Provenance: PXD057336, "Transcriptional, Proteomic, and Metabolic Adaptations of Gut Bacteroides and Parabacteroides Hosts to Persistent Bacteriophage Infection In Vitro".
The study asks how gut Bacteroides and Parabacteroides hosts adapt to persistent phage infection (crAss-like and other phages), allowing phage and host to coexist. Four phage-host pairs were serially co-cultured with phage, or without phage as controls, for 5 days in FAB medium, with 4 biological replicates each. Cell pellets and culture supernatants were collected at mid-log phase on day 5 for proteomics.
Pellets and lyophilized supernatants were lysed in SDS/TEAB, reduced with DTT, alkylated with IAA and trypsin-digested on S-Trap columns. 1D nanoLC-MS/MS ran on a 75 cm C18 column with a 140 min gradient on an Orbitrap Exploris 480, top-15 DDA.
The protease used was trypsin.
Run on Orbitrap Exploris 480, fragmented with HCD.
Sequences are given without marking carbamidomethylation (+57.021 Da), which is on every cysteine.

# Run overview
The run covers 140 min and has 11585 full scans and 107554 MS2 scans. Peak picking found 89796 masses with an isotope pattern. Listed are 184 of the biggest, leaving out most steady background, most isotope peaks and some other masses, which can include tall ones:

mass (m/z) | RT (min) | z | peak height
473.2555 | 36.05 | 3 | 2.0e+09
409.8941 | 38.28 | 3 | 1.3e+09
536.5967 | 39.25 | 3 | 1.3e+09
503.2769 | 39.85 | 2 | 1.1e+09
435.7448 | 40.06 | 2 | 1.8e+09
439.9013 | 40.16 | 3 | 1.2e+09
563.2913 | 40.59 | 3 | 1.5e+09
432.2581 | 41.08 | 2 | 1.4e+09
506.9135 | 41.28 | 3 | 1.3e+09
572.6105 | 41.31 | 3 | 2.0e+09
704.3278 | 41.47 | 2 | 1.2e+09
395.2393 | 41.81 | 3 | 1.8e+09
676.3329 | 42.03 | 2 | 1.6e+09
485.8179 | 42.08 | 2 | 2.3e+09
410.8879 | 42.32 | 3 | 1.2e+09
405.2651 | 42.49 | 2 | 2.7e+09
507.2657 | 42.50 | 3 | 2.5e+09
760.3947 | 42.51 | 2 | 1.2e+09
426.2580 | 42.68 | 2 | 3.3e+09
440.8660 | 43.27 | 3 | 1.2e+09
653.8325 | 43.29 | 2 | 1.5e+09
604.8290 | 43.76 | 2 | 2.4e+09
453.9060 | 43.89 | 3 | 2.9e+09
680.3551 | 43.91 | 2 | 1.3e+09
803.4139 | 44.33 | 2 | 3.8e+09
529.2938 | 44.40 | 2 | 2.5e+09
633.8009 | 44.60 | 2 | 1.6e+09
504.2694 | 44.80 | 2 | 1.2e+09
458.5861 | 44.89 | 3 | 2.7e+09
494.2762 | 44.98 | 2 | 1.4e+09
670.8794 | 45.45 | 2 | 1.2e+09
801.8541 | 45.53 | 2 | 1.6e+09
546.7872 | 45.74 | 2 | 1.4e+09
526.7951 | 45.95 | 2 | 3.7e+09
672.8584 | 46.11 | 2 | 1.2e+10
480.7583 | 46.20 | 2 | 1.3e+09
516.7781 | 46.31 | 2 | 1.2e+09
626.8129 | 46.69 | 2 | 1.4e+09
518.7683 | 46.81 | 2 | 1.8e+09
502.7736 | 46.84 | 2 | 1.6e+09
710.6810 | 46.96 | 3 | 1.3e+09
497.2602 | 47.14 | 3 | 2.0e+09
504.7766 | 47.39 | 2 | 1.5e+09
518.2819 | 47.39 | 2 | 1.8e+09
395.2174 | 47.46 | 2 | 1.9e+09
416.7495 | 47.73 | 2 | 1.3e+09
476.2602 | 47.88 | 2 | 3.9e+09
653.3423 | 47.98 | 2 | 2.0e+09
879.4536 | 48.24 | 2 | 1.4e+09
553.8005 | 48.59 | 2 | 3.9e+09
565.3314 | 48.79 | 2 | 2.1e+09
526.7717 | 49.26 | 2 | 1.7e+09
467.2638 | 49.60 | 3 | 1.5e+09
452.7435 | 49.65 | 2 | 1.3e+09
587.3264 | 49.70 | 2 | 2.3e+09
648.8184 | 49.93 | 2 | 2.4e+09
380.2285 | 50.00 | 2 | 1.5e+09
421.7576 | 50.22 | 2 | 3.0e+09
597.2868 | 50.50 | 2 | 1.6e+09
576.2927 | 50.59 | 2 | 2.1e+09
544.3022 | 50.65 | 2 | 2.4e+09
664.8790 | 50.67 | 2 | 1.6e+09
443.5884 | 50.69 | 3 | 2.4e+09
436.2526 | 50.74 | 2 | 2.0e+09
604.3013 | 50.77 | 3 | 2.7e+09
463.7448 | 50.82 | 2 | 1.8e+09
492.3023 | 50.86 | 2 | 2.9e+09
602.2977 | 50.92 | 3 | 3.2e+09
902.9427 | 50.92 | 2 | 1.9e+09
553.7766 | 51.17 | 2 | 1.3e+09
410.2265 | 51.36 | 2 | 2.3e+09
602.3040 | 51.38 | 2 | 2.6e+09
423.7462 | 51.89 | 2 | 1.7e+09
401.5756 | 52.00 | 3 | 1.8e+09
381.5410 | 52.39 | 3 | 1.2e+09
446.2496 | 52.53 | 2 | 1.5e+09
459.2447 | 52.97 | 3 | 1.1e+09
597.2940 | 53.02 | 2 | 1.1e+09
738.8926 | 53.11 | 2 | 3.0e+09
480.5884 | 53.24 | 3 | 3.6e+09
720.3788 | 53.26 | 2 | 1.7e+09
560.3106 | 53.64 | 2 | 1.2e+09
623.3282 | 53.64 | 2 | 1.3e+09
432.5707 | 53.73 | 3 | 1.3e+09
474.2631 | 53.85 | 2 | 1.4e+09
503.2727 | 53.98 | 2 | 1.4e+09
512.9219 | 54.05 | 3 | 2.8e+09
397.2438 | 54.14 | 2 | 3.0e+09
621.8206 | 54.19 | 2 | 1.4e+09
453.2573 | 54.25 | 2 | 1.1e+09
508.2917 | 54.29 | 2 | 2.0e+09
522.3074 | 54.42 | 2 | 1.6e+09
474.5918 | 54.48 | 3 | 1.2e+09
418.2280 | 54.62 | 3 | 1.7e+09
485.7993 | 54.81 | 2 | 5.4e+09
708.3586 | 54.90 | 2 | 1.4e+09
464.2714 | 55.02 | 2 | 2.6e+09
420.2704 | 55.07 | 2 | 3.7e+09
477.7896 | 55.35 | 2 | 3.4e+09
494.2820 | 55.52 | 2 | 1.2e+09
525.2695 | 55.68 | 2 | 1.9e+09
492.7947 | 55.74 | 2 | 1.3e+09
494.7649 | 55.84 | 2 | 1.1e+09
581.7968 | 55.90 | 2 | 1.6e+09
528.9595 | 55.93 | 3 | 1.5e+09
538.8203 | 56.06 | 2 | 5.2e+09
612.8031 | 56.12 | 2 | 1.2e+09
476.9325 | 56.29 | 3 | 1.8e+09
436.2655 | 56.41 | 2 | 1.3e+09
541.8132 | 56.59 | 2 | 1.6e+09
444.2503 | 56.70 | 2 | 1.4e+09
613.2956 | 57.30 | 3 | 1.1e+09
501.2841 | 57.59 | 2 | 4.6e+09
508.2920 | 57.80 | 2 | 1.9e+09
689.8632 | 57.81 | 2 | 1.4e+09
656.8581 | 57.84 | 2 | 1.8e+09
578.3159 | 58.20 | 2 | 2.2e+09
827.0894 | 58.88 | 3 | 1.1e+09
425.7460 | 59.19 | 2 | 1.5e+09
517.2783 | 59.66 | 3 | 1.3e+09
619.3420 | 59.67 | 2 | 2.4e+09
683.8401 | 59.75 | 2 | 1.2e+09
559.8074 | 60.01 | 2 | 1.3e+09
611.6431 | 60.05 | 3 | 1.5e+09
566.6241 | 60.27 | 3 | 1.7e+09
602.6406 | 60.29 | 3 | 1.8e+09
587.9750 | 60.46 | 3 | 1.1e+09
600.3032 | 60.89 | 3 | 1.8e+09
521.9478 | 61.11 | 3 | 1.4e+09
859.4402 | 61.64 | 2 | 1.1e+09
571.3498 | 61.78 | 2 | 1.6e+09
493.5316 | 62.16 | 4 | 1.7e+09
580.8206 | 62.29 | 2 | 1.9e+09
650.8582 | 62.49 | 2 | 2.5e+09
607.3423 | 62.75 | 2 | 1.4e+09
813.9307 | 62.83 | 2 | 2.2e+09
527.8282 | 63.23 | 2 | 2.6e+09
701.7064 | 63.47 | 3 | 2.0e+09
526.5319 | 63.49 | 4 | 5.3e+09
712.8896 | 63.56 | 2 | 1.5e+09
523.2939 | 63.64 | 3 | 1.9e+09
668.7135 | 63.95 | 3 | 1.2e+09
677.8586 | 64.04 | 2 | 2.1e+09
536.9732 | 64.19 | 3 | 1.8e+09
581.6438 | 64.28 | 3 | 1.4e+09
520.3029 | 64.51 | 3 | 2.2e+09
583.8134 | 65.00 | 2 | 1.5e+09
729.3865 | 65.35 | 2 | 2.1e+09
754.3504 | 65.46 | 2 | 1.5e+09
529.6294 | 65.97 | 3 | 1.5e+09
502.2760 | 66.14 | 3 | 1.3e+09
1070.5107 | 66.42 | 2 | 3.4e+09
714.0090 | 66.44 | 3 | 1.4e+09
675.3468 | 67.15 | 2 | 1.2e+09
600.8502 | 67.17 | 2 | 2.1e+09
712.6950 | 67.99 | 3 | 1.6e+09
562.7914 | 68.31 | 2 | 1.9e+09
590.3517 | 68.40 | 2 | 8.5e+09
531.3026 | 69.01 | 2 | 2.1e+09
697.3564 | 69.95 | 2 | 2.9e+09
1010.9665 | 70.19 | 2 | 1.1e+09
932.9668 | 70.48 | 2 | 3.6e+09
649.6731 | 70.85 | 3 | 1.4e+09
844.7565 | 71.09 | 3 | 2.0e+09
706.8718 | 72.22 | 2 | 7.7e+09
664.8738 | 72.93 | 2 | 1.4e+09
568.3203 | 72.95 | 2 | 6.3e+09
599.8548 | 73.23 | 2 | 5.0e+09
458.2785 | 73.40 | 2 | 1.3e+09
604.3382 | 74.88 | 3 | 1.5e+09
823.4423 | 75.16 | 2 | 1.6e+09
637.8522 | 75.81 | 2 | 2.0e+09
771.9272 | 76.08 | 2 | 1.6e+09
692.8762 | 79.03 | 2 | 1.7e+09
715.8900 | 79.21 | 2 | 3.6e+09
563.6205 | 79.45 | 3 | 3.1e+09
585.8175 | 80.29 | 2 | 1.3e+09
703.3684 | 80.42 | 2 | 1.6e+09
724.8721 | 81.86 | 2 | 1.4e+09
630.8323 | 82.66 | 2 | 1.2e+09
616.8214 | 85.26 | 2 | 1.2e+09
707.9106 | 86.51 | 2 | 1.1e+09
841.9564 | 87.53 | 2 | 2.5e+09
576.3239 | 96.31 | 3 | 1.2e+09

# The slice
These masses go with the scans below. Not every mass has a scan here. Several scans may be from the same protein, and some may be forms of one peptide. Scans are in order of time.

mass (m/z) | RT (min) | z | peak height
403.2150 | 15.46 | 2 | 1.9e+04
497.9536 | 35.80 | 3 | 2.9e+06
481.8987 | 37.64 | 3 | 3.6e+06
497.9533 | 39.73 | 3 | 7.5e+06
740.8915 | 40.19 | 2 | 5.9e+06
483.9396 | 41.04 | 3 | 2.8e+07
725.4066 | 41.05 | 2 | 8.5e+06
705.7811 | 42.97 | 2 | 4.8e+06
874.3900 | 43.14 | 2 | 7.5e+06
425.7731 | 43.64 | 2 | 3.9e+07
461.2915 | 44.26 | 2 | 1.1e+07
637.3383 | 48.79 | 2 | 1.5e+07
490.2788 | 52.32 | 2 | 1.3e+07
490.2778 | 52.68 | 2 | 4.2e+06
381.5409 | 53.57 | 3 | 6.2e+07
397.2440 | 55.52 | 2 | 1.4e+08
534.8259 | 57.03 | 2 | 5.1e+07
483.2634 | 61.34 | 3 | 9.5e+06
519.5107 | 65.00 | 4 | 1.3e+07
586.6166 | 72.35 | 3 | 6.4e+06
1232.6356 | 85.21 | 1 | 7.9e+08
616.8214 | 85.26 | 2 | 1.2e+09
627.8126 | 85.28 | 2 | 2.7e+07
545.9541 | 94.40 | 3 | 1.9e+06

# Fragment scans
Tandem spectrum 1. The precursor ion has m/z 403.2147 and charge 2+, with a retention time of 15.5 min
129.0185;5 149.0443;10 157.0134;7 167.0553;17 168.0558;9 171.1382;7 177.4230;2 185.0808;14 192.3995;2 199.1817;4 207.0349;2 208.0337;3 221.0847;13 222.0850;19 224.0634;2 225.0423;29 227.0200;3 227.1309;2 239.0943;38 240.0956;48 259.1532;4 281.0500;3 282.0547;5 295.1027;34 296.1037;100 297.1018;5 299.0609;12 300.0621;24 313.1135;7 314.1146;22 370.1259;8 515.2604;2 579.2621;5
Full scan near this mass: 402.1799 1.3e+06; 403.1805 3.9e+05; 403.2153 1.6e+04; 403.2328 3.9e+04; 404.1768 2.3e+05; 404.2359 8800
Best candidate: unidentified

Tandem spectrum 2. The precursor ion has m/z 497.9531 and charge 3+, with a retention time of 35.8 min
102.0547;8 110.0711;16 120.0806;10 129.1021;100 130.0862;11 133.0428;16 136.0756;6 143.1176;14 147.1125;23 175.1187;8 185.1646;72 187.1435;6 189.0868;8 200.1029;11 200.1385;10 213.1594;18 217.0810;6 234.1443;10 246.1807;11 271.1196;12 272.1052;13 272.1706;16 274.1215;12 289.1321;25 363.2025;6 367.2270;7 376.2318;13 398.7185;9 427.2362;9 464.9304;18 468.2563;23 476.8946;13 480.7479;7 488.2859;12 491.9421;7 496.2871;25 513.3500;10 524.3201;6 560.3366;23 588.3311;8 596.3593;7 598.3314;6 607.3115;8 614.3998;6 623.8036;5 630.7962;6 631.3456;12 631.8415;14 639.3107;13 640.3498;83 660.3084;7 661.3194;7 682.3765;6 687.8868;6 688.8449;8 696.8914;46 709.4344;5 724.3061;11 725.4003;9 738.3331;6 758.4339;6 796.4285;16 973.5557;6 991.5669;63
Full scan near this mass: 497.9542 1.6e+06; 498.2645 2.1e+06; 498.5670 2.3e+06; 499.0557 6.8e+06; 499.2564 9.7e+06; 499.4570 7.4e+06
Best candidate: VLCKPGQIKPHSK, very strong, 99%
Source protein: Elongation factor Tu (tuf, A0A3E4L1Y0, Bacteroides intestinalis)
Ion assignments:
147.1125  y1+
234.1443  y2+
468.2563  y4+
709.4344  y6+
991.5669  y9+
496.2871  y9++
560.3366  y10++
640.3498  y11++
427.2362  y11+++
696.8914  y12++
464.9304  y12+++
213.1594  b2+
598.3314  b5+
129.1021  y1-H2O+
130.0862  y1-NH3+
973.5557  y9-H2O+
631.3456  y11-H2O++
631.8415  y11-NH3++
687.8868  y12-H2O++
185.1646  a2+
274.1215  int LC
289.1321  int CK
524.3201  int PGQIK
110.0711  imm. H
133.0428  imm. C(cam)

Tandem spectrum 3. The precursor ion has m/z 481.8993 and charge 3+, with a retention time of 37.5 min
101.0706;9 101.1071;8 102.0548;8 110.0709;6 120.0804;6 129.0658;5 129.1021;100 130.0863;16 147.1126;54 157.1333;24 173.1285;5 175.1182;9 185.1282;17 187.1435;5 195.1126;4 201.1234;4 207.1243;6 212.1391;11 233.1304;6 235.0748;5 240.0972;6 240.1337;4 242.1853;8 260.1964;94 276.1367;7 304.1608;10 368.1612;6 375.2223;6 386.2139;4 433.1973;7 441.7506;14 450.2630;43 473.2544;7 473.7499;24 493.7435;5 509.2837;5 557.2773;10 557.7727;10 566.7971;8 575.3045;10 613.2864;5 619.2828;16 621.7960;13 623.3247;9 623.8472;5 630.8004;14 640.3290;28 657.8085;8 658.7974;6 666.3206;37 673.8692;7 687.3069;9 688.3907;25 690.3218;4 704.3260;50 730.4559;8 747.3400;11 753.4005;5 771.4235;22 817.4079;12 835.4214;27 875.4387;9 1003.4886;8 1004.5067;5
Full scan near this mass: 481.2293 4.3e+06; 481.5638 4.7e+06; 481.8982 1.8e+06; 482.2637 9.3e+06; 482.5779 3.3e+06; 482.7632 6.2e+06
Best candidate: no peptide assigned
Some peaks fit a peptide that may have been co-isolated: KM(ox)LAEDLK, charge 2, m/z 482.26; its peaks: y1+ 147.1126, y2+ 260.1964, b2+ 276.1367, y3+ 375.2223, y5+ 575.3045, y6+ 688.3907, b6+ 704.3260, b7+ 817.4079, y7+ 835.4214

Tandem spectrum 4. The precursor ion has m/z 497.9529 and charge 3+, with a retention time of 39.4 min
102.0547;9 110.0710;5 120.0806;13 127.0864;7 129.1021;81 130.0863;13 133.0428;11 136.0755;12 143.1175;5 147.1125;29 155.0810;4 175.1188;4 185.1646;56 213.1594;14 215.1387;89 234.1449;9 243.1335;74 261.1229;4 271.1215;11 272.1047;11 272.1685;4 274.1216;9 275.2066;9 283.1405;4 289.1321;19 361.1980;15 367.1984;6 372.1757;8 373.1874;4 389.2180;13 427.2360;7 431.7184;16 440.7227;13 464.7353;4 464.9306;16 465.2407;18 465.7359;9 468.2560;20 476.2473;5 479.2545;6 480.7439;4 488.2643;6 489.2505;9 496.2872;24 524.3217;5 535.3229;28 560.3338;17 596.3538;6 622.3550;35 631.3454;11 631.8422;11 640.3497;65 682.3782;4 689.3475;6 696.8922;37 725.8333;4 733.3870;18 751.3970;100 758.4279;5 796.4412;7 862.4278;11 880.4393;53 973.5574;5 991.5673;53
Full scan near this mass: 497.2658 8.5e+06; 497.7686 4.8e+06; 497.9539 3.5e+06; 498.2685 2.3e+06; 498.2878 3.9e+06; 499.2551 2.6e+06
The same precursor as scan 2, but 4 min later. Shared peaks include that scan's y4+, y9+, y9++, y10++, y11++, y11+++, y12++ and y12+++.
Best candidate: VLCKPGQIKPHSK, very strong, 99%
Source protein: Elongation factor Tu (tuf, A0A3E4L1Y0, Bacteroides intestinalis)
Ion assignments:
147.1125  y1+
234.1449  y2+
468.2560  y4+
596.3538  y5+
991.5673  y9+
496.2872  y9++
560.3338  y10++
640.3497  y11++
427.2360  y11+++
696.8922  y12++
464.9306  y12+++
213.1594  b2+
373.1874  b3+
129.1021  y1-H2O+
130.0863  y1-NH3+
973.5574  y9-H2O+
631.3454  y11-H2O++
631.8422  y11-NH3++
185.1646  a2+
283.1405  int PGQ
524.3217  int PGQIK
110.0710  imm. H
133.0428  imm. C(cam)

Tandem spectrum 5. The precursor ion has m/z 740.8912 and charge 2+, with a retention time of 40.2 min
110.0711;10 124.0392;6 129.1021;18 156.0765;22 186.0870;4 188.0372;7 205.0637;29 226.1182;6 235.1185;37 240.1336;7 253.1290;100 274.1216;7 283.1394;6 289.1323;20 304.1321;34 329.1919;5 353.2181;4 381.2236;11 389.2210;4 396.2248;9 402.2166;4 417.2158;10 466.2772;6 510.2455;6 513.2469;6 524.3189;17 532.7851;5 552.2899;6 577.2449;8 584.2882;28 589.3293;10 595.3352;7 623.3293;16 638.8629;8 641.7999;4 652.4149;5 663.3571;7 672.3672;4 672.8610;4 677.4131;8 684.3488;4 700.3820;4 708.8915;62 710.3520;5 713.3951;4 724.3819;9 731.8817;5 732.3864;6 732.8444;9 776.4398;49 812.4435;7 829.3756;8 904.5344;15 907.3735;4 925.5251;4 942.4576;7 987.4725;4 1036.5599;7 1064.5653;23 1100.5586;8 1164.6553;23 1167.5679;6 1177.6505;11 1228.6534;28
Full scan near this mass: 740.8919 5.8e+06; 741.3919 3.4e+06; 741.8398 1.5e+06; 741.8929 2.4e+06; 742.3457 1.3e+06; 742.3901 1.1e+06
Best candidate: GM(ox)VLCKPGQIKPH, very strong, 99%
Source protein: Elongation factor Tu (tuf, A0A3E4L1Y0, Bacteroides intestinalis)
Ion assignments:
156.0765  y1+
253.1290  y2+
381.2236  y3+
776.4398  y7+
904.5344  y8+
1064.5653  y9+
532.7851  y9++
1177.6505  y10+
589.3293  y10++
638.8629  y11++
205.0637  b2+
304.1321  b3+
417.2158  b4+
577.2449  b5+
987.4725  b9+
1100.5586  b10+
1228.6534  b11+
663.3571  b12++
235.1185  y2-H2O+
240.1336  b3-CH4SO+
353.2181  b4-CH4SO+
513.2469  b5-CH4SO+
1036.5599  b10-CH4SO+
1164.6553  b11-CH4SO+
389.2210  a4+
708.8915  p-CH4SO++
731.8817  p-H2O++
186.0870  int GQ
274.1216  int LC
283.1394  int PGQ
289.1323  int CK
396.2248  int PGQI
402.2166  int LCK
524.3189  int PGQIK
110.0711  imm. H
732.3864  p-H2O++ isotope

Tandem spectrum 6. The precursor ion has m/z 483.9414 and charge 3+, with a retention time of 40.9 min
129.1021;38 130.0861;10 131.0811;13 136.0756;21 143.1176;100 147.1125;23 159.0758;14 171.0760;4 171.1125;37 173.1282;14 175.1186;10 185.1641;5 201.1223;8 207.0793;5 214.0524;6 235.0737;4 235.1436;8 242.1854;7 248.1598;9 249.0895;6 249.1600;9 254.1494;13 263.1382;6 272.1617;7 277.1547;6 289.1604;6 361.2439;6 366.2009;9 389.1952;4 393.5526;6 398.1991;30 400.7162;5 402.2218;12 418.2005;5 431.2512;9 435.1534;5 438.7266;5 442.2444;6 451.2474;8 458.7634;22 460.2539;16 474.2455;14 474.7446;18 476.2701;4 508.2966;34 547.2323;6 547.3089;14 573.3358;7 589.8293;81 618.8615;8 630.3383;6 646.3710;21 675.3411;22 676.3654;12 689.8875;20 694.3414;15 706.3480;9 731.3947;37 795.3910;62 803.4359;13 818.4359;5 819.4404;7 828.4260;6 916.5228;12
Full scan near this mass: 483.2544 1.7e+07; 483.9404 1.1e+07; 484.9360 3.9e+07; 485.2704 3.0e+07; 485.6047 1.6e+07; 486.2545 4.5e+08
Best candidate: ASIYVLKKEEGGR, very strong, 99%
Source protein: Elongation factor Tu (tuf, A0A3E4L1Y0, Bacteroides intestinalis)
Ion assignments:
175.1186  y1+
289.1604  y3+
418.2005  y4+
675.3411  y6+
803.4359  y7+
402.2218  y7++
916.5228  y8+
458.7634  y8++
508.2966  y9++
589.8293  y10++
393.5526  y10+++
646.3710  y11++
431.2512  y11+++
689.8875  y12++
159.0758  b2+
272.1617  b3+
254.1494  b3-H2O+
131.0811  a2+
136.0756  imm. Y
Further peaks fit a co-eluting peptide: AVTM(ox)ADITK, charge 2, m/z 483.25; its peaks: y1+ 147.1125, b2+ 171.1125, y2+ 248.1598, y3+ 361.2439, y4+ 476.2701, y5+ 547.3089, y6+ 694.3414, y7+ 795.3910

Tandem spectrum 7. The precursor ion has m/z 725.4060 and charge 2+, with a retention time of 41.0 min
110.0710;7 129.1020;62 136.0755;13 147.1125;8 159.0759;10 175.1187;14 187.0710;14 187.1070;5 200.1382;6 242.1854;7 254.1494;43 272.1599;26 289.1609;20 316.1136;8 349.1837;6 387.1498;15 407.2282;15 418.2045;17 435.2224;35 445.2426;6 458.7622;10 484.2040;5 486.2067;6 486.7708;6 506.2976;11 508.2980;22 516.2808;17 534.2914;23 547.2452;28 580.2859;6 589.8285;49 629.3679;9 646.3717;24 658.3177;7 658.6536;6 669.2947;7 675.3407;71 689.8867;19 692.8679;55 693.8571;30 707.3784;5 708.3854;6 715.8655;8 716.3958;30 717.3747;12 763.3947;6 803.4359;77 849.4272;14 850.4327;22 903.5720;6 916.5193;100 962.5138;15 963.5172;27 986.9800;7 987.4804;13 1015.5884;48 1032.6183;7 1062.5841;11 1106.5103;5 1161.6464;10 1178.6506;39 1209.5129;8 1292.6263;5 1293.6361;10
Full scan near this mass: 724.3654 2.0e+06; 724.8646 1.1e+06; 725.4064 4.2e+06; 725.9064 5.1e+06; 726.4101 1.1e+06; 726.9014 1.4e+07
The same neutral mass as scan 6, in a different charge state and at about the same time. The peaks in common include that scan's y6+, y7+, y8+, y8++, y9++, y10++, y11++ and y12++.
Best candidate: ASIYVLKKEEGGR, very strong, 99%
Source protein: Elongation factor Tu (tuf, A0A3E4L1Y0, Bacteroides intestinalis)
Ion assignments:
175.1187  y1+
289.1609  y3+
418.2045  y4+
547.2452  y5+
675.3407  y6+
803.4359  y7+
916.5193  y8+
458.7622  y8++
1015.5884  y9+
508.2980  y9++
1178.6506  y10+
589.8285  y10++
646.3717  y11++
689.8867  y12++
159.0759  b2+
272.1599  b3+
435.2224  b4+
534.2914  b5+
903.5720  b8+
1161.6464  b10+
658.3177  y6-NH3+
254.1494  b3-H2O+
516.2808  b5-H2O+
629.3679  b6-H2O+
407.2282  a4+
506.2976  a5+
716.3958  p-H2O++
242.1854  int LK
136.0755  imm. Y
Further peaks fit a co-eluting peptide: GEEAVISADDSKVK, charge 2, m/z 724.37; its peaks: y1+ 147.1125, b2+ 187.0710, b3+ 316.1136, b4+ 387.1498, y8+ 849.4272, y9+ 962.5138

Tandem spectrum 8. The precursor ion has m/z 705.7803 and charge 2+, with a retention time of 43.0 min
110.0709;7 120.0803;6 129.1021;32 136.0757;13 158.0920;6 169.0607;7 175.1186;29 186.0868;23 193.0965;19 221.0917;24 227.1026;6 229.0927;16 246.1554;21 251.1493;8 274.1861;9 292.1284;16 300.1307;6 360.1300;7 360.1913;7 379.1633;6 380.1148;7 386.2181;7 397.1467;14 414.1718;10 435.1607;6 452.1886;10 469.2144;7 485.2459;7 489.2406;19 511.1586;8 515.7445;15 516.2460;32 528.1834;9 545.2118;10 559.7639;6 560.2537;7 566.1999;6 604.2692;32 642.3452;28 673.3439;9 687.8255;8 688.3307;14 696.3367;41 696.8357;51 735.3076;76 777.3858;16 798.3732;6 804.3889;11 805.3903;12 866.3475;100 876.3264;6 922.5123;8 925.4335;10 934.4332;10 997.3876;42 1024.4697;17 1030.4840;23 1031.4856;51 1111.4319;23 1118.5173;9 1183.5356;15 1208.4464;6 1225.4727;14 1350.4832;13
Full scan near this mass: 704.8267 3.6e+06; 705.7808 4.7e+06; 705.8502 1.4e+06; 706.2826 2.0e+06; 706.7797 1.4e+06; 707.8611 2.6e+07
Best candidate: ANNNMMMDENAR, very strong, 99%
Source protein: NusG-like N-terminal domain-containing protein (DWX27_06640, A0AAQ0LQB5, Bacteroides intestinalis)
Ion assignments:
175.1186  y1+
246.1554  y2+
489.2406  y4+
604.2692  y5+
735.3076  y6+
866.3475  y7+
997.3876  y8+
1111.4319  y9+
1225.4727  y10+
186.0868  b2+
300.1307  b3+
414.1718  b4+
545.2118  b5+
1208.4464  y10-NH3+
169.0607  b2-NH3+
397.1467  b4-NH3+
528.1834  b5-NH3+
158.0920  a2+
229.0927  int NN
360.1300  int NNM
Further peaks fit a co-eluting peptide: QTRPESPEFYR, charge 2, m/z 705.34; its peaks: y3+ 485.2459, y6+ 798.3732, b8+ 925.4335, y8+ 1024.4697

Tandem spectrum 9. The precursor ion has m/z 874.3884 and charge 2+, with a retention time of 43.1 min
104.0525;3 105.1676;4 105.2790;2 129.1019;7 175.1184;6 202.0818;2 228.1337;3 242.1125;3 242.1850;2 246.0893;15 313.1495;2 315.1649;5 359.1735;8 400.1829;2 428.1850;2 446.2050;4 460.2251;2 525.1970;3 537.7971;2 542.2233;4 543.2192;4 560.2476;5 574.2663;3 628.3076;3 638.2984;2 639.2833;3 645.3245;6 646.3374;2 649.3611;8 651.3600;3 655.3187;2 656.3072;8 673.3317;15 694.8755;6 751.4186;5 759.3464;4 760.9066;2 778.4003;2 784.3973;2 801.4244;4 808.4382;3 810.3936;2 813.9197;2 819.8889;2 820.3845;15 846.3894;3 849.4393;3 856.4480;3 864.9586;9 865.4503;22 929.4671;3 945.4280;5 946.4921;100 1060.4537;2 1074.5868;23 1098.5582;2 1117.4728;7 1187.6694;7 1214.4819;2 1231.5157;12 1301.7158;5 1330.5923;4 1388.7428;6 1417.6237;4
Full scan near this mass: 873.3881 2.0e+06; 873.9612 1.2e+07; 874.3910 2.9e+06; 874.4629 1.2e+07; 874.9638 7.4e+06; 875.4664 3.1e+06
Best candidate: ATSASVNGDWNANGNNR, strong, 90%
Source protein: DUF4847 domain-containing protein (EAJ06_12790, A0A4Q5HD31, Bacteroides intestinalis)
Ion assignments:
175.1184  y1+
460.2251  y4+
574.2663  y5+
759.3464  y7+
945.4280  y8+
1060.4537  y9+
1117.4728  y10+
1231.5157  y11+
1330.5923  y12+
1417.6237  y13+
1214.4819  y11-NH3+
242.1125  b3-H2O+
313.1495  b4-H2O+
400.1829  b5-H2O+
Further peaks fit a co-eluting peptide: MNLSNLKPAEGSTKTR, charge 2, m/z 873.96; its peaks: b2+ 246.0893, b3+ 359.1735, b4+ 446.2050, b5+ 560.2476, y6+ 649.3611, b6+ 673.3317, y7+ 778.4003, b7+ 801.4244, y8+ 849.4393, y9+ 946.4921, y10+ 1074.5868, b10+ 1098.5582, y11+ 1187.6694, y12+ 1301.7158, y13+ 1388.7428

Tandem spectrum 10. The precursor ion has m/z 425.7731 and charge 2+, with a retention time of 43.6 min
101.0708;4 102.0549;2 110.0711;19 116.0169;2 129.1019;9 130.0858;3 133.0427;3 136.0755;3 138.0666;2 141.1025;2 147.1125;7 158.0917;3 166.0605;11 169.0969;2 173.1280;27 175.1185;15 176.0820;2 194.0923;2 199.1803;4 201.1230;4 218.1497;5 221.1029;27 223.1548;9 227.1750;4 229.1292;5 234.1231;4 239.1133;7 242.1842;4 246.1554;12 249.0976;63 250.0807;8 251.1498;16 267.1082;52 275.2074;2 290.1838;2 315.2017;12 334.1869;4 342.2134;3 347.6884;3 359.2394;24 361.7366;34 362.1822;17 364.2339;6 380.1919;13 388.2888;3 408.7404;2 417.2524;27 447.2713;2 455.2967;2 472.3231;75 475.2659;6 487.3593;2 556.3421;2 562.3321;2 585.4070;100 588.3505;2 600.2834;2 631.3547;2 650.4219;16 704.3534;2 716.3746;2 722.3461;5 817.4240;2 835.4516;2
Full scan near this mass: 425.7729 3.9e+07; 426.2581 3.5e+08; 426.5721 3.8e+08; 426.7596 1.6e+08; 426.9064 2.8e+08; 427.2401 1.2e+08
Best candidate: SIYVLKK, moderate, 70% / something else, very weak, 30%
Source protein: Elongation factor Tu (tuf, A0A3E4L1Y0, Bacteroides intestinalis), if the peptide is right
Ion assignments:
147.1125  y1+
275.2074  y2+
388.2888  y3+
487.3593  y4+
650.4219  y5+
201.1230  b2+
129.1019  y1-H2O+
130.0858  y1-NH3+
173.1280  a2+
136.0755  imm. Y

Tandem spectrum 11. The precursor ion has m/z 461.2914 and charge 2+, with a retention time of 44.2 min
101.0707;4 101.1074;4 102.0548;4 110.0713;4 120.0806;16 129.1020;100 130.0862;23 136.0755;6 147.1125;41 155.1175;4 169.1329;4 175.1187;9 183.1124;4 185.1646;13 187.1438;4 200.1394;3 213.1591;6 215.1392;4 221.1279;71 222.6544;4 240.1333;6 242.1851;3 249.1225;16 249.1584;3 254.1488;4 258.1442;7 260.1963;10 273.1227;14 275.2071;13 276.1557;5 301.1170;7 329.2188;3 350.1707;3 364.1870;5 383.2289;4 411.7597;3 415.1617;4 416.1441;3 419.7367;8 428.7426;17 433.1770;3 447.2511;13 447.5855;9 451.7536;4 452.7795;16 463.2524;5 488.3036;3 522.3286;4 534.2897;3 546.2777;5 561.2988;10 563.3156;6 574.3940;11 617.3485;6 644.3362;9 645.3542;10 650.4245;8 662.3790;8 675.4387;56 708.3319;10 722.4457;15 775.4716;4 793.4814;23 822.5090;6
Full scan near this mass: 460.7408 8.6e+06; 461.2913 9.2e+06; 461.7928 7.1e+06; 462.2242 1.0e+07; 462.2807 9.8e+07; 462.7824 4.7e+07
Best candidate: KASIYVLK, very strong, 99%
Source protein: Elongation factor Tu (tuf, A0A3E4L1Y0, Bacteroides intestinalis)
Ion assignments:
147.1125  y1+
260.1963  y2+
522.3286  y4+
722.4457  y6+
793.4814  y7+
200.1394  b2+
563.3156  b5+
662.3790  b6+
775.4716  b7+
129.1020  y1-H2O+
130.0862  y1-NH3+
242.1851  y2-H2O+
183.1124  b2-NH3+
383.2289  b4-NH3+
645.3542  b6-NH3+
101.1074  a1+
452.7795  p-NH3++
364.1870  int SIY
463.2524  int SIYV
136.0755  imm. Y

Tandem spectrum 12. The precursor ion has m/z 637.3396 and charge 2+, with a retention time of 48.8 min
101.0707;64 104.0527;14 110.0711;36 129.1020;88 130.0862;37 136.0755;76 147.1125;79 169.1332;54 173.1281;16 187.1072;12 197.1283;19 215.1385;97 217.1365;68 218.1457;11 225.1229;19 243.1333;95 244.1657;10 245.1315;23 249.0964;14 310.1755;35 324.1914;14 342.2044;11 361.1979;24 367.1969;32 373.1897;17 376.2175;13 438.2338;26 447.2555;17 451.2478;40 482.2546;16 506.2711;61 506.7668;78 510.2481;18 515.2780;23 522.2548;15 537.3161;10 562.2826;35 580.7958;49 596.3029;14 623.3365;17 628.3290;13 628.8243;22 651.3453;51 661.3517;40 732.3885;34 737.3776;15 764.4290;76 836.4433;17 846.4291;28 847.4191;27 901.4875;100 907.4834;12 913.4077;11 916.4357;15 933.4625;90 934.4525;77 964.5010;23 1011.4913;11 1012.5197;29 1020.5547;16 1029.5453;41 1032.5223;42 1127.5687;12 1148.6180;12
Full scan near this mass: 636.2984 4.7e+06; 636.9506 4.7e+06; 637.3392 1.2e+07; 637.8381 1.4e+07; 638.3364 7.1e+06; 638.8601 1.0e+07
Best candidate: LMQHLNVAGYK, very strong, 99%
Source protein: NusG-like N-terminal domain-containing protein (DWX27_06640, A0AAQ0LQB5, Bacteroides intestinalis)
Ion assignments:
147.1125  y1+
310.1755  y2+
367.1969  y3+
438.2338  y4+
651.3453  y6+
764.4290  y7+
901.4875  y8+
451.2478  y8++
1029.5453  y9+
515.2780  y9++
580.7958  y10++
245.1315  b2+
373.1897  b3+
510.2481  b4+
623.3365  b5+
737.3776  b6+
836.4433  b7+
907.4834  b8+
964.5010  b9+
1127.5687  b10+
129.1020  y1-H2O+
130.0862  y1-NH3+
1012.5197  y9-NH3+
506.7668  y9-NH3++
217.1365  a2+
482.2546  a4+
628.3290  p-H2O++
628.8243  p-NH3++
101.0707  imm. Q
104.0527  imm. M
110.0711  imm. H
136.0755  imm. Y
Further peaks fit a co-eluting peptide: ELVSNAVDATQK, charge 2, m/z 637.83; its peaks: b2+ 243.1333, b3+ 342.2044, y3+ 376.2175, y4+ 447.2555, y5+ 562.2826, y6+ 661.3517, y7+ 732.3885, y8+ 846.4291, y9+ 933.4625

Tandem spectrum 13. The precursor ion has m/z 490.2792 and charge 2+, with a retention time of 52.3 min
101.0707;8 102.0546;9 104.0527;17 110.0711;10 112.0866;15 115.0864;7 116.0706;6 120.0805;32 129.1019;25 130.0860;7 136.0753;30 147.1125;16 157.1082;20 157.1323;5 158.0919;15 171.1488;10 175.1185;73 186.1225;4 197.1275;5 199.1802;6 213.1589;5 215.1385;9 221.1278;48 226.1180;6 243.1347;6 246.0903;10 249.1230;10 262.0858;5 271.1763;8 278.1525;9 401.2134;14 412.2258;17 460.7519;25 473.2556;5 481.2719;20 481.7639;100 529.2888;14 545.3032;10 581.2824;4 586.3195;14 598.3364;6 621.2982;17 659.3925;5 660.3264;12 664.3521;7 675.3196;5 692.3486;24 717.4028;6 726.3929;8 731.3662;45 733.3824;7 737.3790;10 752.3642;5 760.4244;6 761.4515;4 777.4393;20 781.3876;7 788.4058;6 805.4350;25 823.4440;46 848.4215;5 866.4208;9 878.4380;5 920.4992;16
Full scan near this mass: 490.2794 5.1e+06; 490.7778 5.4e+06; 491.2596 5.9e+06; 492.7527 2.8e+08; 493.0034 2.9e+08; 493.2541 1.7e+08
Best candidate: RPQFYLR, weak, 50% / RPQFYIR, weak, 50%
The sequence fits with Ile and with Leu.
Source protein: Elongation factor Tu (tuf, A0A3E4L1Y0, Bacteroides intestinalis)
Ion assignments for the leading candidate:
175.1185  y1+
598.3364  y4+
726.3929  y5+
823.4440  y6+
412.2258  y6++
529.2888  b4+
692.3486  b5+
805.4350  b6+
157.1082  y1-H2O+
158.0919  y1-NH3+
271.1763  y2-NH3+
675.3196  b5-NH3+
788.4058  b6-NH3+
664.3521  a5+
777.4393  a6+
481.2719  p-H2O++
481.7639  p-NH3++
226.1180  int PQ
101.0707  imm. Q
112.0866  imm. R-NH3
120.0805  imm. F
136.0753  imm. Y

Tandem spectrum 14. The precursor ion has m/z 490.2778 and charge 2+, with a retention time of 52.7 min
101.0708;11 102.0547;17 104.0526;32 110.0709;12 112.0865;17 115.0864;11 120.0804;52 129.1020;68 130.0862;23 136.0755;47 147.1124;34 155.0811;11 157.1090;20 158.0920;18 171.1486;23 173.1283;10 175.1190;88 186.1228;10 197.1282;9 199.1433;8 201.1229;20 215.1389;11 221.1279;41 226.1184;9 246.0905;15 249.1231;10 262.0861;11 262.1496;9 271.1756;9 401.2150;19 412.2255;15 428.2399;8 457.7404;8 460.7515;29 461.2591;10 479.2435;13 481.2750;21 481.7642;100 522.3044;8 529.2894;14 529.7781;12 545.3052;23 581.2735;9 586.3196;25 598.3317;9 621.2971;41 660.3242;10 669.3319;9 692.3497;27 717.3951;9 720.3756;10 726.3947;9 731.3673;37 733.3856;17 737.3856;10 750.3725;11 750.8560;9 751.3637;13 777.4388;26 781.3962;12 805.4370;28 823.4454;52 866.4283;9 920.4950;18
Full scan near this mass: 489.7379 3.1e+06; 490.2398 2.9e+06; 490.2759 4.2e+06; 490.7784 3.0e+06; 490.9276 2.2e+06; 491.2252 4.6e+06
Best candidate: RPQFYLR, weak, 50% / RPQFYIR, weak, 50%
The sequence fits with Ile and with Leu.
Source protein: Elongation factor Tu (tuf, A0A3E4L1Y0, Bacteroides intestinalis)
Ion assignments for the leading candidate:
175.1190  y1+
598.3317  y4+
726.3947  y5+
823.4454  y6+
412.2255  y6++
529.2894  b4+
692.3497  b5+
805.4370  b6+
157.1090  y1-H2O+
158.0920  y1-NH3+
271.1756  y2-NH3+
777.4388  a6+
481.2750  p-H2O++
481.7642  p-NH3++
101.0708  imm. Q
112.0865  imm. R-NH3
120.0804  imm. F
136.0755  imm. Y

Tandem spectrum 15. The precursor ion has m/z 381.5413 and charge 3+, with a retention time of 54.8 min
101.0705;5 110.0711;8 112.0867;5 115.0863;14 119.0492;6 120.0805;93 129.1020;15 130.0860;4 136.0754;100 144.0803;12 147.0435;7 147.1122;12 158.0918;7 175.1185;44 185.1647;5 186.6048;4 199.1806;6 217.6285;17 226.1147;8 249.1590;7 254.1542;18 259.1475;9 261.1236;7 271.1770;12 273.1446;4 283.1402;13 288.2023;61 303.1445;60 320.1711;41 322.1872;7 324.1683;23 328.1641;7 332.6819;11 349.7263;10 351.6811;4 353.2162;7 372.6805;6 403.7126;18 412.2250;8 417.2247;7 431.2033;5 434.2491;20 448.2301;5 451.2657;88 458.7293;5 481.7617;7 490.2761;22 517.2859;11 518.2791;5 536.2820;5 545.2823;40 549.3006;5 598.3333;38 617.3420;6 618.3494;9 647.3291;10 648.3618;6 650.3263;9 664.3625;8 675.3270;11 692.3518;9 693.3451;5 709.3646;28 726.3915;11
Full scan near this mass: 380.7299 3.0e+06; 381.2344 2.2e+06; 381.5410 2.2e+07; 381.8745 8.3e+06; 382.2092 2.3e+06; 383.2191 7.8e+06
Best candidate: YRPQFYLR, weak, 50% / YRPQFYIR, weak, 50%
The sequence fits with Ile and with Leu.
Source protein: Elongation factor Tu (tuf, A0A3E4L1Y0, Bacteroides intestinalis)
Ion assignments for the leading candidate:
175.1185  y1+
288.2023  y2+
451.2657  y3+
598.3333  y4+
726.3915  y5+
412.2250  y6++
490.2761  y7++
320.1711  b2+
417.2247  b3+
545.2823  b4+
273.1446  b4++
692.3518  b5+
158.0918  y1-NH3+
271.1770  y2-NH3+
709.3646  y5-NH3+
403.7126  y6-NH3++
481.7617  y7-NH3++
303.1445  b2-NH3+
675.3270  b5-NH3+
517.2859  a4+
101.0705  imm. Q
112.0867  imm. R-NH3
120.0805  imm. F
136.0754  imm. Y

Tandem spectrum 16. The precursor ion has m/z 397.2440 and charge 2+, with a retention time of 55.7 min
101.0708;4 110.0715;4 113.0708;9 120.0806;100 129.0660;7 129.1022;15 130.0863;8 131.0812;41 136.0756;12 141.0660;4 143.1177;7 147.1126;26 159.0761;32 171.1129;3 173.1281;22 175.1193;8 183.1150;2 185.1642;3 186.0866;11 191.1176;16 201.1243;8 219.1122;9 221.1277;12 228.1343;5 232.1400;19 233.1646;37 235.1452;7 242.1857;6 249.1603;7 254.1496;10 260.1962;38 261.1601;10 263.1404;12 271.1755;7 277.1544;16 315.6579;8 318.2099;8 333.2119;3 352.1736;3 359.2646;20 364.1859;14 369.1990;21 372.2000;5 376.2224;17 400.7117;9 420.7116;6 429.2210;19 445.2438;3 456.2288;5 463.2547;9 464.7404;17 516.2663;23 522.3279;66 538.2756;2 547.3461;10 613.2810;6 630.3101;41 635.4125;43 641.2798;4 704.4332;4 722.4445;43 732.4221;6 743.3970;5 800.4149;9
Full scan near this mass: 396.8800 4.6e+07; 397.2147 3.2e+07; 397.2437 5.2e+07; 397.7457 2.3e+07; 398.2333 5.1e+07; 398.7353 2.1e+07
Against scan 11, this peptide measures about 128.09 Da lighter. Recurring here: scan 11's y1+, y2+, y4+ and y6+.
Best candidate: ASIYVLK, very strong, 99%
Source protein: Elongation factor Tu (tuf, A0A3E4L1Y0, Bacteroides intestinalis)
Ion assignments:
147.1126  y1+
260.1962  y2+
359.2646  y3+
522.3279  y4+
635.4125  y5+
318.2099  y5++
722.4445  y6+
159.0761  b2+
129.1022  y1-H2O+
130.0863  y1-NH3+
242.1857  y2-H2O+
704.4332  y6-H2O+
141.0660  b2-H2O+
254.1496  b3-H2O+
131.0812  a2+
364.1859  int SIY
376.2224  int IYV
463.2547  int SIYV
136.0756  imm. Y

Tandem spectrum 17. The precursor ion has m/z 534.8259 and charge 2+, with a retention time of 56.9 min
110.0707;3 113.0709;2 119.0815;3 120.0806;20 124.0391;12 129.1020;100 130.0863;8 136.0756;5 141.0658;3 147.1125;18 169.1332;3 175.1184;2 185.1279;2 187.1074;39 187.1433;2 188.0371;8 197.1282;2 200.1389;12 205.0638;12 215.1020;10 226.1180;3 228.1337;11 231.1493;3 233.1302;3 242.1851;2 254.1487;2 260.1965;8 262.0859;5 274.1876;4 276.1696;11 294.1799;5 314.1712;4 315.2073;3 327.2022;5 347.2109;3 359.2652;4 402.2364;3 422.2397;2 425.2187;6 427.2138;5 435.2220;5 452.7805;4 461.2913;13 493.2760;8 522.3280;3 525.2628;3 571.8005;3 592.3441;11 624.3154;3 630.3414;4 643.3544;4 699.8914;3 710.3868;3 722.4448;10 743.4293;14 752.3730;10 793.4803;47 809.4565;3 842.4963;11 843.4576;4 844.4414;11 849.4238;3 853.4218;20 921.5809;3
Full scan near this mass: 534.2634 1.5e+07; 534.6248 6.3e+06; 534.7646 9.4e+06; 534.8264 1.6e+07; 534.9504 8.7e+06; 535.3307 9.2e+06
Compared with scan 11, this peptide measures about 147.07 Da heavier. The peaks in common include that scan's y1+, y2+, y4+, y6+ and y7+. Moved by the same mass: scan 11's b2+ to 347.2109 (b3+ here), b5+ to 710.3868 (b6+ here), b6+ to 809.4565 (b7+ here).
Best candidate: FKASIYVLK, very strong, 99%
Source protein: Elongation factor Tu (tuf, A0A3E4L1Y0, Bacteroides intestinalis)
Ion assignments:
147.1125  y1+
260.1965  y2+
359.2652  y3+
522.3280  y4+
722.4448  y6+
793.4803  y7+
921.5809  y8+
461.2913  y8++
276.1696  b2+
347.2109  b3+
710.3868  b6+
809.4565  b7+
129.1020  y1-H2O+
130.0863  y1-NH3+
242.1851  y2-H2O+
452.7805  y8-NH3++
435.2220  int ASIY
120.0806  imm. F
136.0756  imm. Y
Further peaks fit a co-eluting peptide: DVTCVAQFK, charge 2, m/z 534.26; its peaks: b2+ 215.1020, y2+ 294.1799, y3+ 422.2397, y4+ 493.2760, y5+ 592.3441, y6+ 752.3730, y7+ 853.4218

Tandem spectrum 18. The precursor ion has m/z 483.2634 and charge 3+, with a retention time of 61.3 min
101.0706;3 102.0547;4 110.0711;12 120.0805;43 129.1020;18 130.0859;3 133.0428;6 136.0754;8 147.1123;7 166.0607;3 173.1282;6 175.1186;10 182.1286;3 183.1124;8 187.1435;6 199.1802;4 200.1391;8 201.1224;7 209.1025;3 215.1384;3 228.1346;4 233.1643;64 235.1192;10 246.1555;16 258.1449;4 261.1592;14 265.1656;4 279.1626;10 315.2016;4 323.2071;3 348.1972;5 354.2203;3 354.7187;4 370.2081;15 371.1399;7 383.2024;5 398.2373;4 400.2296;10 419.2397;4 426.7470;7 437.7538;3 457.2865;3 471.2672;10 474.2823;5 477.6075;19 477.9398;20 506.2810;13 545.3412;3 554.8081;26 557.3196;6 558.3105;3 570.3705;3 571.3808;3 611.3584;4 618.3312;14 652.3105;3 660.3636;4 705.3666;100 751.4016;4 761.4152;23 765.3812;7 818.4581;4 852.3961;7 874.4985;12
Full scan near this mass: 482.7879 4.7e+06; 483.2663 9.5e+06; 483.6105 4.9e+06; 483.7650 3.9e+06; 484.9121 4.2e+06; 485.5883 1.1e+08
Best candidate: unknown

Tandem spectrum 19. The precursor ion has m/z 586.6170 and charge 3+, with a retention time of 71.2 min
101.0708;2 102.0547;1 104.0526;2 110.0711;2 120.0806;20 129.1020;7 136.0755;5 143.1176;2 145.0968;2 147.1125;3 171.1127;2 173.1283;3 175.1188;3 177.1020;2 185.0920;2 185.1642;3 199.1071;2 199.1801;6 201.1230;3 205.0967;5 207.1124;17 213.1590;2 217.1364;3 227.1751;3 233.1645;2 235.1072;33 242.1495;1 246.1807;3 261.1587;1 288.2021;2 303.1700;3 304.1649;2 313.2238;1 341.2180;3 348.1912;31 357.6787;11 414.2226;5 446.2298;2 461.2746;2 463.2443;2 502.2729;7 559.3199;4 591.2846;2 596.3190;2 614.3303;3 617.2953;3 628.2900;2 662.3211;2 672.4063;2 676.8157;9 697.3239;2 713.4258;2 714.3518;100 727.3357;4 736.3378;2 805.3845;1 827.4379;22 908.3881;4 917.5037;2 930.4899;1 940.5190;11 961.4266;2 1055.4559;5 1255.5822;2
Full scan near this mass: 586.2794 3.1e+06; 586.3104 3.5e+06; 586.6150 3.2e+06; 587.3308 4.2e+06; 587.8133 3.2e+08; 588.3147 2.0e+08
Best candidate: none found
Some peaks fit a peptide that may have been co-isolated: FGVTPSIFGDASDCRK, charge 3, m/z 586.28; its peaks: y1+ 147.1125, b2+ 205.0967, b3+ 304.1649, y3+ 463.2443, y6+ 736.3378, y8+ 908.3881, y9+ 1055.4559

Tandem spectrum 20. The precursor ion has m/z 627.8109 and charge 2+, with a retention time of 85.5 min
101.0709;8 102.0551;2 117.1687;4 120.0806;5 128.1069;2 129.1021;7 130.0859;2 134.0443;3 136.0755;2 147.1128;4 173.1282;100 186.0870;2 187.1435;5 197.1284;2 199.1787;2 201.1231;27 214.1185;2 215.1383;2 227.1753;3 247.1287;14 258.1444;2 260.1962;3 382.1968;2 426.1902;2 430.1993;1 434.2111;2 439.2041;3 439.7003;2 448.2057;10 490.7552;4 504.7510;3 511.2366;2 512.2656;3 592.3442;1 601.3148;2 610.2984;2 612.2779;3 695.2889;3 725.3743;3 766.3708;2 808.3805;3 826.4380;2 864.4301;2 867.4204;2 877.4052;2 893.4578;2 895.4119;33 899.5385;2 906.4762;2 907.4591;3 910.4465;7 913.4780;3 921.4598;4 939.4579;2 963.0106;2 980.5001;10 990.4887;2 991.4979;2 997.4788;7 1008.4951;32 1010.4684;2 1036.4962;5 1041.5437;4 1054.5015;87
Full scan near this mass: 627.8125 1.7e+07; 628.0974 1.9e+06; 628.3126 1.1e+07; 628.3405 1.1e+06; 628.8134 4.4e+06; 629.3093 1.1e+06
Best candidate: TVGSGQITEILD + a sodium ion in place of a proton (+21.982 Da) (site open), strong, 90%
Source protein: Elongation factor Tu (tuf, A0A3E4L1Y0, Bacteroides intestinalis)
Ion assignments:
134.0443  y1+
247.1287  y2+
511.2366  y4+
612.2779  y5+
725.3743  y6+
910.4465  y8+
997.4788  y9+
1054.5015  y10+
201.1231  b2+
258.1444  b3+
895.4119  b9+
1008.4951  b10+
1036.4962  y10-H2O+
877.4052  b9-H2O+
990.4887  b10-H2O+
173.1282  a2+
867.4204  a9+
980.5001  a10+
186.0870  int GQ
187.1435  int IT-CO
197.1284  int IT-H2O
199.1787  int IL-CO
215.1383  int IT
227.1753  int IL
101.0709  imm. Q
991.4979  b10-H2O+ isotope

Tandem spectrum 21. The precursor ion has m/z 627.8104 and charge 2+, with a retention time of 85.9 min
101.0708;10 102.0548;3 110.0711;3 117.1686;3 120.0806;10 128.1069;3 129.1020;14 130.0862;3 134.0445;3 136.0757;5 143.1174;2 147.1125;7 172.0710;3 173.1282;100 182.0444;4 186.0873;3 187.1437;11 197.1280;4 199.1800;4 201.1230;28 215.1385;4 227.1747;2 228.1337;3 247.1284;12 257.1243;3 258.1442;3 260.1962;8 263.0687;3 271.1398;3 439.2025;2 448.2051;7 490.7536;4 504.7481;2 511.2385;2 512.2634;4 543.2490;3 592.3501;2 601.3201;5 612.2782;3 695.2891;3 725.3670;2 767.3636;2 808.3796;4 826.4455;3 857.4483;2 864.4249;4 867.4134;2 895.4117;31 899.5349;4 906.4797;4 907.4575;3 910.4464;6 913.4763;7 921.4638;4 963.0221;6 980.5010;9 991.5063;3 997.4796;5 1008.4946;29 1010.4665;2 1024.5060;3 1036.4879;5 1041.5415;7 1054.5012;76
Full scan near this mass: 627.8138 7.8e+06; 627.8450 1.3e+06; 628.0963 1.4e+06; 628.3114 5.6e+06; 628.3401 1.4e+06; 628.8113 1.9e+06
Same precursor as scan 20 and at about the same time. Shared peaks include that scan's y1+, y2+, y4+, y5+, y6+, y8+, y9+ and y10+.
Best candidate: TVGSGQITEILD with a sodium ion in place of a proton (+21.982 Da); the site is not settled, strong, 90%
Source protein: Elongation factor Tu (tuf, A0A3E4L1Y0, Bacteroides intestinalis)
Ion assignments:
134.0445  y1+
247.1284  y2+
511.2385  y4+
612.2782  y5+
725.3670  y6+
910.4464  y8+
997.4796  y9+
1054.5012  y10+
201.1230  b2+
258.1442  b3+
895.4117  b9+
1008.4946  b10+
1036.4879  y10-H2O+
173.1282  a2+
867.4134  a9+
980.5010  a10+
186.0873  int GQ
187.1437  int IT-CO
197.1280  int IT-H2O
199.1800  int IL-CO
215.1385  int IT
227.1747  int IL
101.0708  imm. Q

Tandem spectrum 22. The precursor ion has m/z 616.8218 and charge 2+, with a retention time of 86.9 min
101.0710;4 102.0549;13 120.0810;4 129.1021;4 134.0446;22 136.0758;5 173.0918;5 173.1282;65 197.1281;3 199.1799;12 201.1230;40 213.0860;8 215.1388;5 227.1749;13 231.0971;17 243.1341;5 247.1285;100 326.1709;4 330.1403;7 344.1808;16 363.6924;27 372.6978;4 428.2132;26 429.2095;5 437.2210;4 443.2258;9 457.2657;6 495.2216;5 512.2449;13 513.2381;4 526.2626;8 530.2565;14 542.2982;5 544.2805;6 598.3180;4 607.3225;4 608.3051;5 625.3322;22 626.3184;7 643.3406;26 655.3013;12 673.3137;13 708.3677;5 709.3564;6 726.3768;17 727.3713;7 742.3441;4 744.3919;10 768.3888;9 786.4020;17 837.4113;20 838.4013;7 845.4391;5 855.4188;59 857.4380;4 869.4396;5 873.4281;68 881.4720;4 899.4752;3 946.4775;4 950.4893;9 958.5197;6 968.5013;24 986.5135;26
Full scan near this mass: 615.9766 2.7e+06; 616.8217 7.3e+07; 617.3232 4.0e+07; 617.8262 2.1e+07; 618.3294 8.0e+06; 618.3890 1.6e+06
Compared with scan 21, the neutral mass is about 21.98 Da lighter. Shared peaks include that scan's b2+, y1+ and y2+. Shifted by that mass: that scan's b9+ to 873.4281, b10+ to 986.5135.
Best candidate: TVGSGQITEILD, very strong, 99%
Source protein: Elongation factor Tu (tuf, A0A3E4L1Y0, Bacteroides intestinalis)
Ion assignments:
134.0446  y1+
247.1285  y2+
201.1230  b2+
530.2565  b6+
643.3406  b7+
744.3919  b8+
873.4281  b9+
986.5135  b10+
512.2449  b6-H2O+
625.3322  b7-H2O+
626.3184  b7-NH3+
726.3768  b8-H2O+
855.4188  b9-H2O+
968.5013  b10-H2O+
173.1282  a2+
845.4391  a9+
958.5197  a10+
608.3051  p-NH3++
197.1281  int IT-H2O
199.1799  int IL-CO
213.0860  int TE-H2O
215.1388  int IT
227.1749  int IL
231.0971  int TE
243.1341  int EI
326.1709  int ITE-H2O
330.1403  int GSGQ
344.1808  int ITE
457.2657  int ITEI
101.0710  imm. Q
102.0549  imm. E

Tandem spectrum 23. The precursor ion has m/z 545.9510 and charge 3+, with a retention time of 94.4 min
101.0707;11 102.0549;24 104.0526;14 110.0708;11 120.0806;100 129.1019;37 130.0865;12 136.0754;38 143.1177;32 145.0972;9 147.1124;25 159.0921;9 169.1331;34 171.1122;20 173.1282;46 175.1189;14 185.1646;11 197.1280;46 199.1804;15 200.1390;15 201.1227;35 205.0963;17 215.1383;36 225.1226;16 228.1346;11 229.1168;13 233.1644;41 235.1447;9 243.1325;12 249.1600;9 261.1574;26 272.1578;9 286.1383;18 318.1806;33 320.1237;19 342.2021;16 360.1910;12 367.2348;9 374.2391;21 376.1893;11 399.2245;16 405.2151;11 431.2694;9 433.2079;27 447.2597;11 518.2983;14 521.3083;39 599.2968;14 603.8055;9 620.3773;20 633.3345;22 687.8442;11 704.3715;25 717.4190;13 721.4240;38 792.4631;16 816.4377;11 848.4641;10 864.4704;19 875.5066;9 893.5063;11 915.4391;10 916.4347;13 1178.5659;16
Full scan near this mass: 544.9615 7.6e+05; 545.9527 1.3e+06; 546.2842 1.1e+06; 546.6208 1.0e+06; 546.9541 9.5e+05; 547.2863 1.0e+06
Best candidate: no peptide assigned

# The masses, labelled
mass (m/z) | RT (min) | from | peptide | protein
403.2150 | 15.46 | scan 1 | unassigned | -
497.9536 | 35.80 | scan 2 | VLCKPGQIKPHSK | tuf
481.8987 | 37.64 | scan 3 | unassigned | -
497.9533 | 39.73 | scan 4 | VLCKPGQIKPHSK | tuf
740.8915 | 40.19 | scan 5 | GM(ox)VLCKPGQIKPH | tuf
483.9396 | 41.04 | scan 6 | ASIYVLKKEEGGR | tuf
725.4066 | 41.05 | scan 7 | ASIYVLKKEEGGR | tuf
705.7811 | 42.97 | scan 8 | ANNNMMMDENAR | NusG-like N-terminal domain-containing protein (A0AAQ0LQB5)
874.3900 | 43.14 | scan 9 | ATSASVNGDWNANGNNR | DUF4847 domain-containing protein (A0A4Q5HD31)
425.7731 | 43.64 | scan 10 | SIYVLKK (uncertain) | tuf, if the peptide is right
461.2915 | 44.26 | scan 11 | KASIYVLK | tuf
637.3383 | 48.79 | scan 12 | LMQHLNVAGYK | NusG-like N-terminal domain-containing protein (A0AAQ0LQB5)
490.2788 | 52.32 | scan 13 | RPQFYLR (I or L uncertain) | tuf
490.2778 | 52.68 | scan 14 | RPQFYLR (I or L uncertain) | tuf
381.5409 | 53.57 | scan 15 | YRPQFYLR (I or L uncertain) | tuf
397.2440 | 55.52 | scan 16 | ASIYVLK | tuf
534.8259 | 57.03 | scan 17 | FKASIYVLK | tuf
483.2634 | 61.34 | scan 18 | unassigned | -
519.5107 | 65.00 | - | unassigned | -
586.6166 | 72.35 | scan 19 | unassigned | -
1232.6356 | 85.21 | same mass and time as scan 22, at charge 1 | TVGSGQITEILD | tuf
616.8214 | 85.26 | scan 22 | TVGSGQITEILD | tuf
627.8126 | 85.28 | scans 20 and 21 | TVGSGQITEILD with a sodium ion in place of a proton (+21.982 Da); the site is not settled | tuf
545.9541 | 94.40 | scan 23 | unassigned | -

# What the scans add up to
- Scans 2, 4, 5, 6, 7, 11, 13, 14, 15, 16, 17, 20, 21 and 22: 9 peptides of Elongation factor Tu (tuf, A0A3E4L1Y0, Bacteroides intestinalis). These scans cover residues 290-319, 327-334 and 383-394 of its 394 residues. Scan 10 may belong here too.
- Scans 8 and 12: 2 peptides of NusG-like N-terminal domain-containing protein (DWX27_06640, A0AAQ0LQB5, Bacteroides intestinalis). These scans cover residues 4-15 and 30-40 of its 115 residues.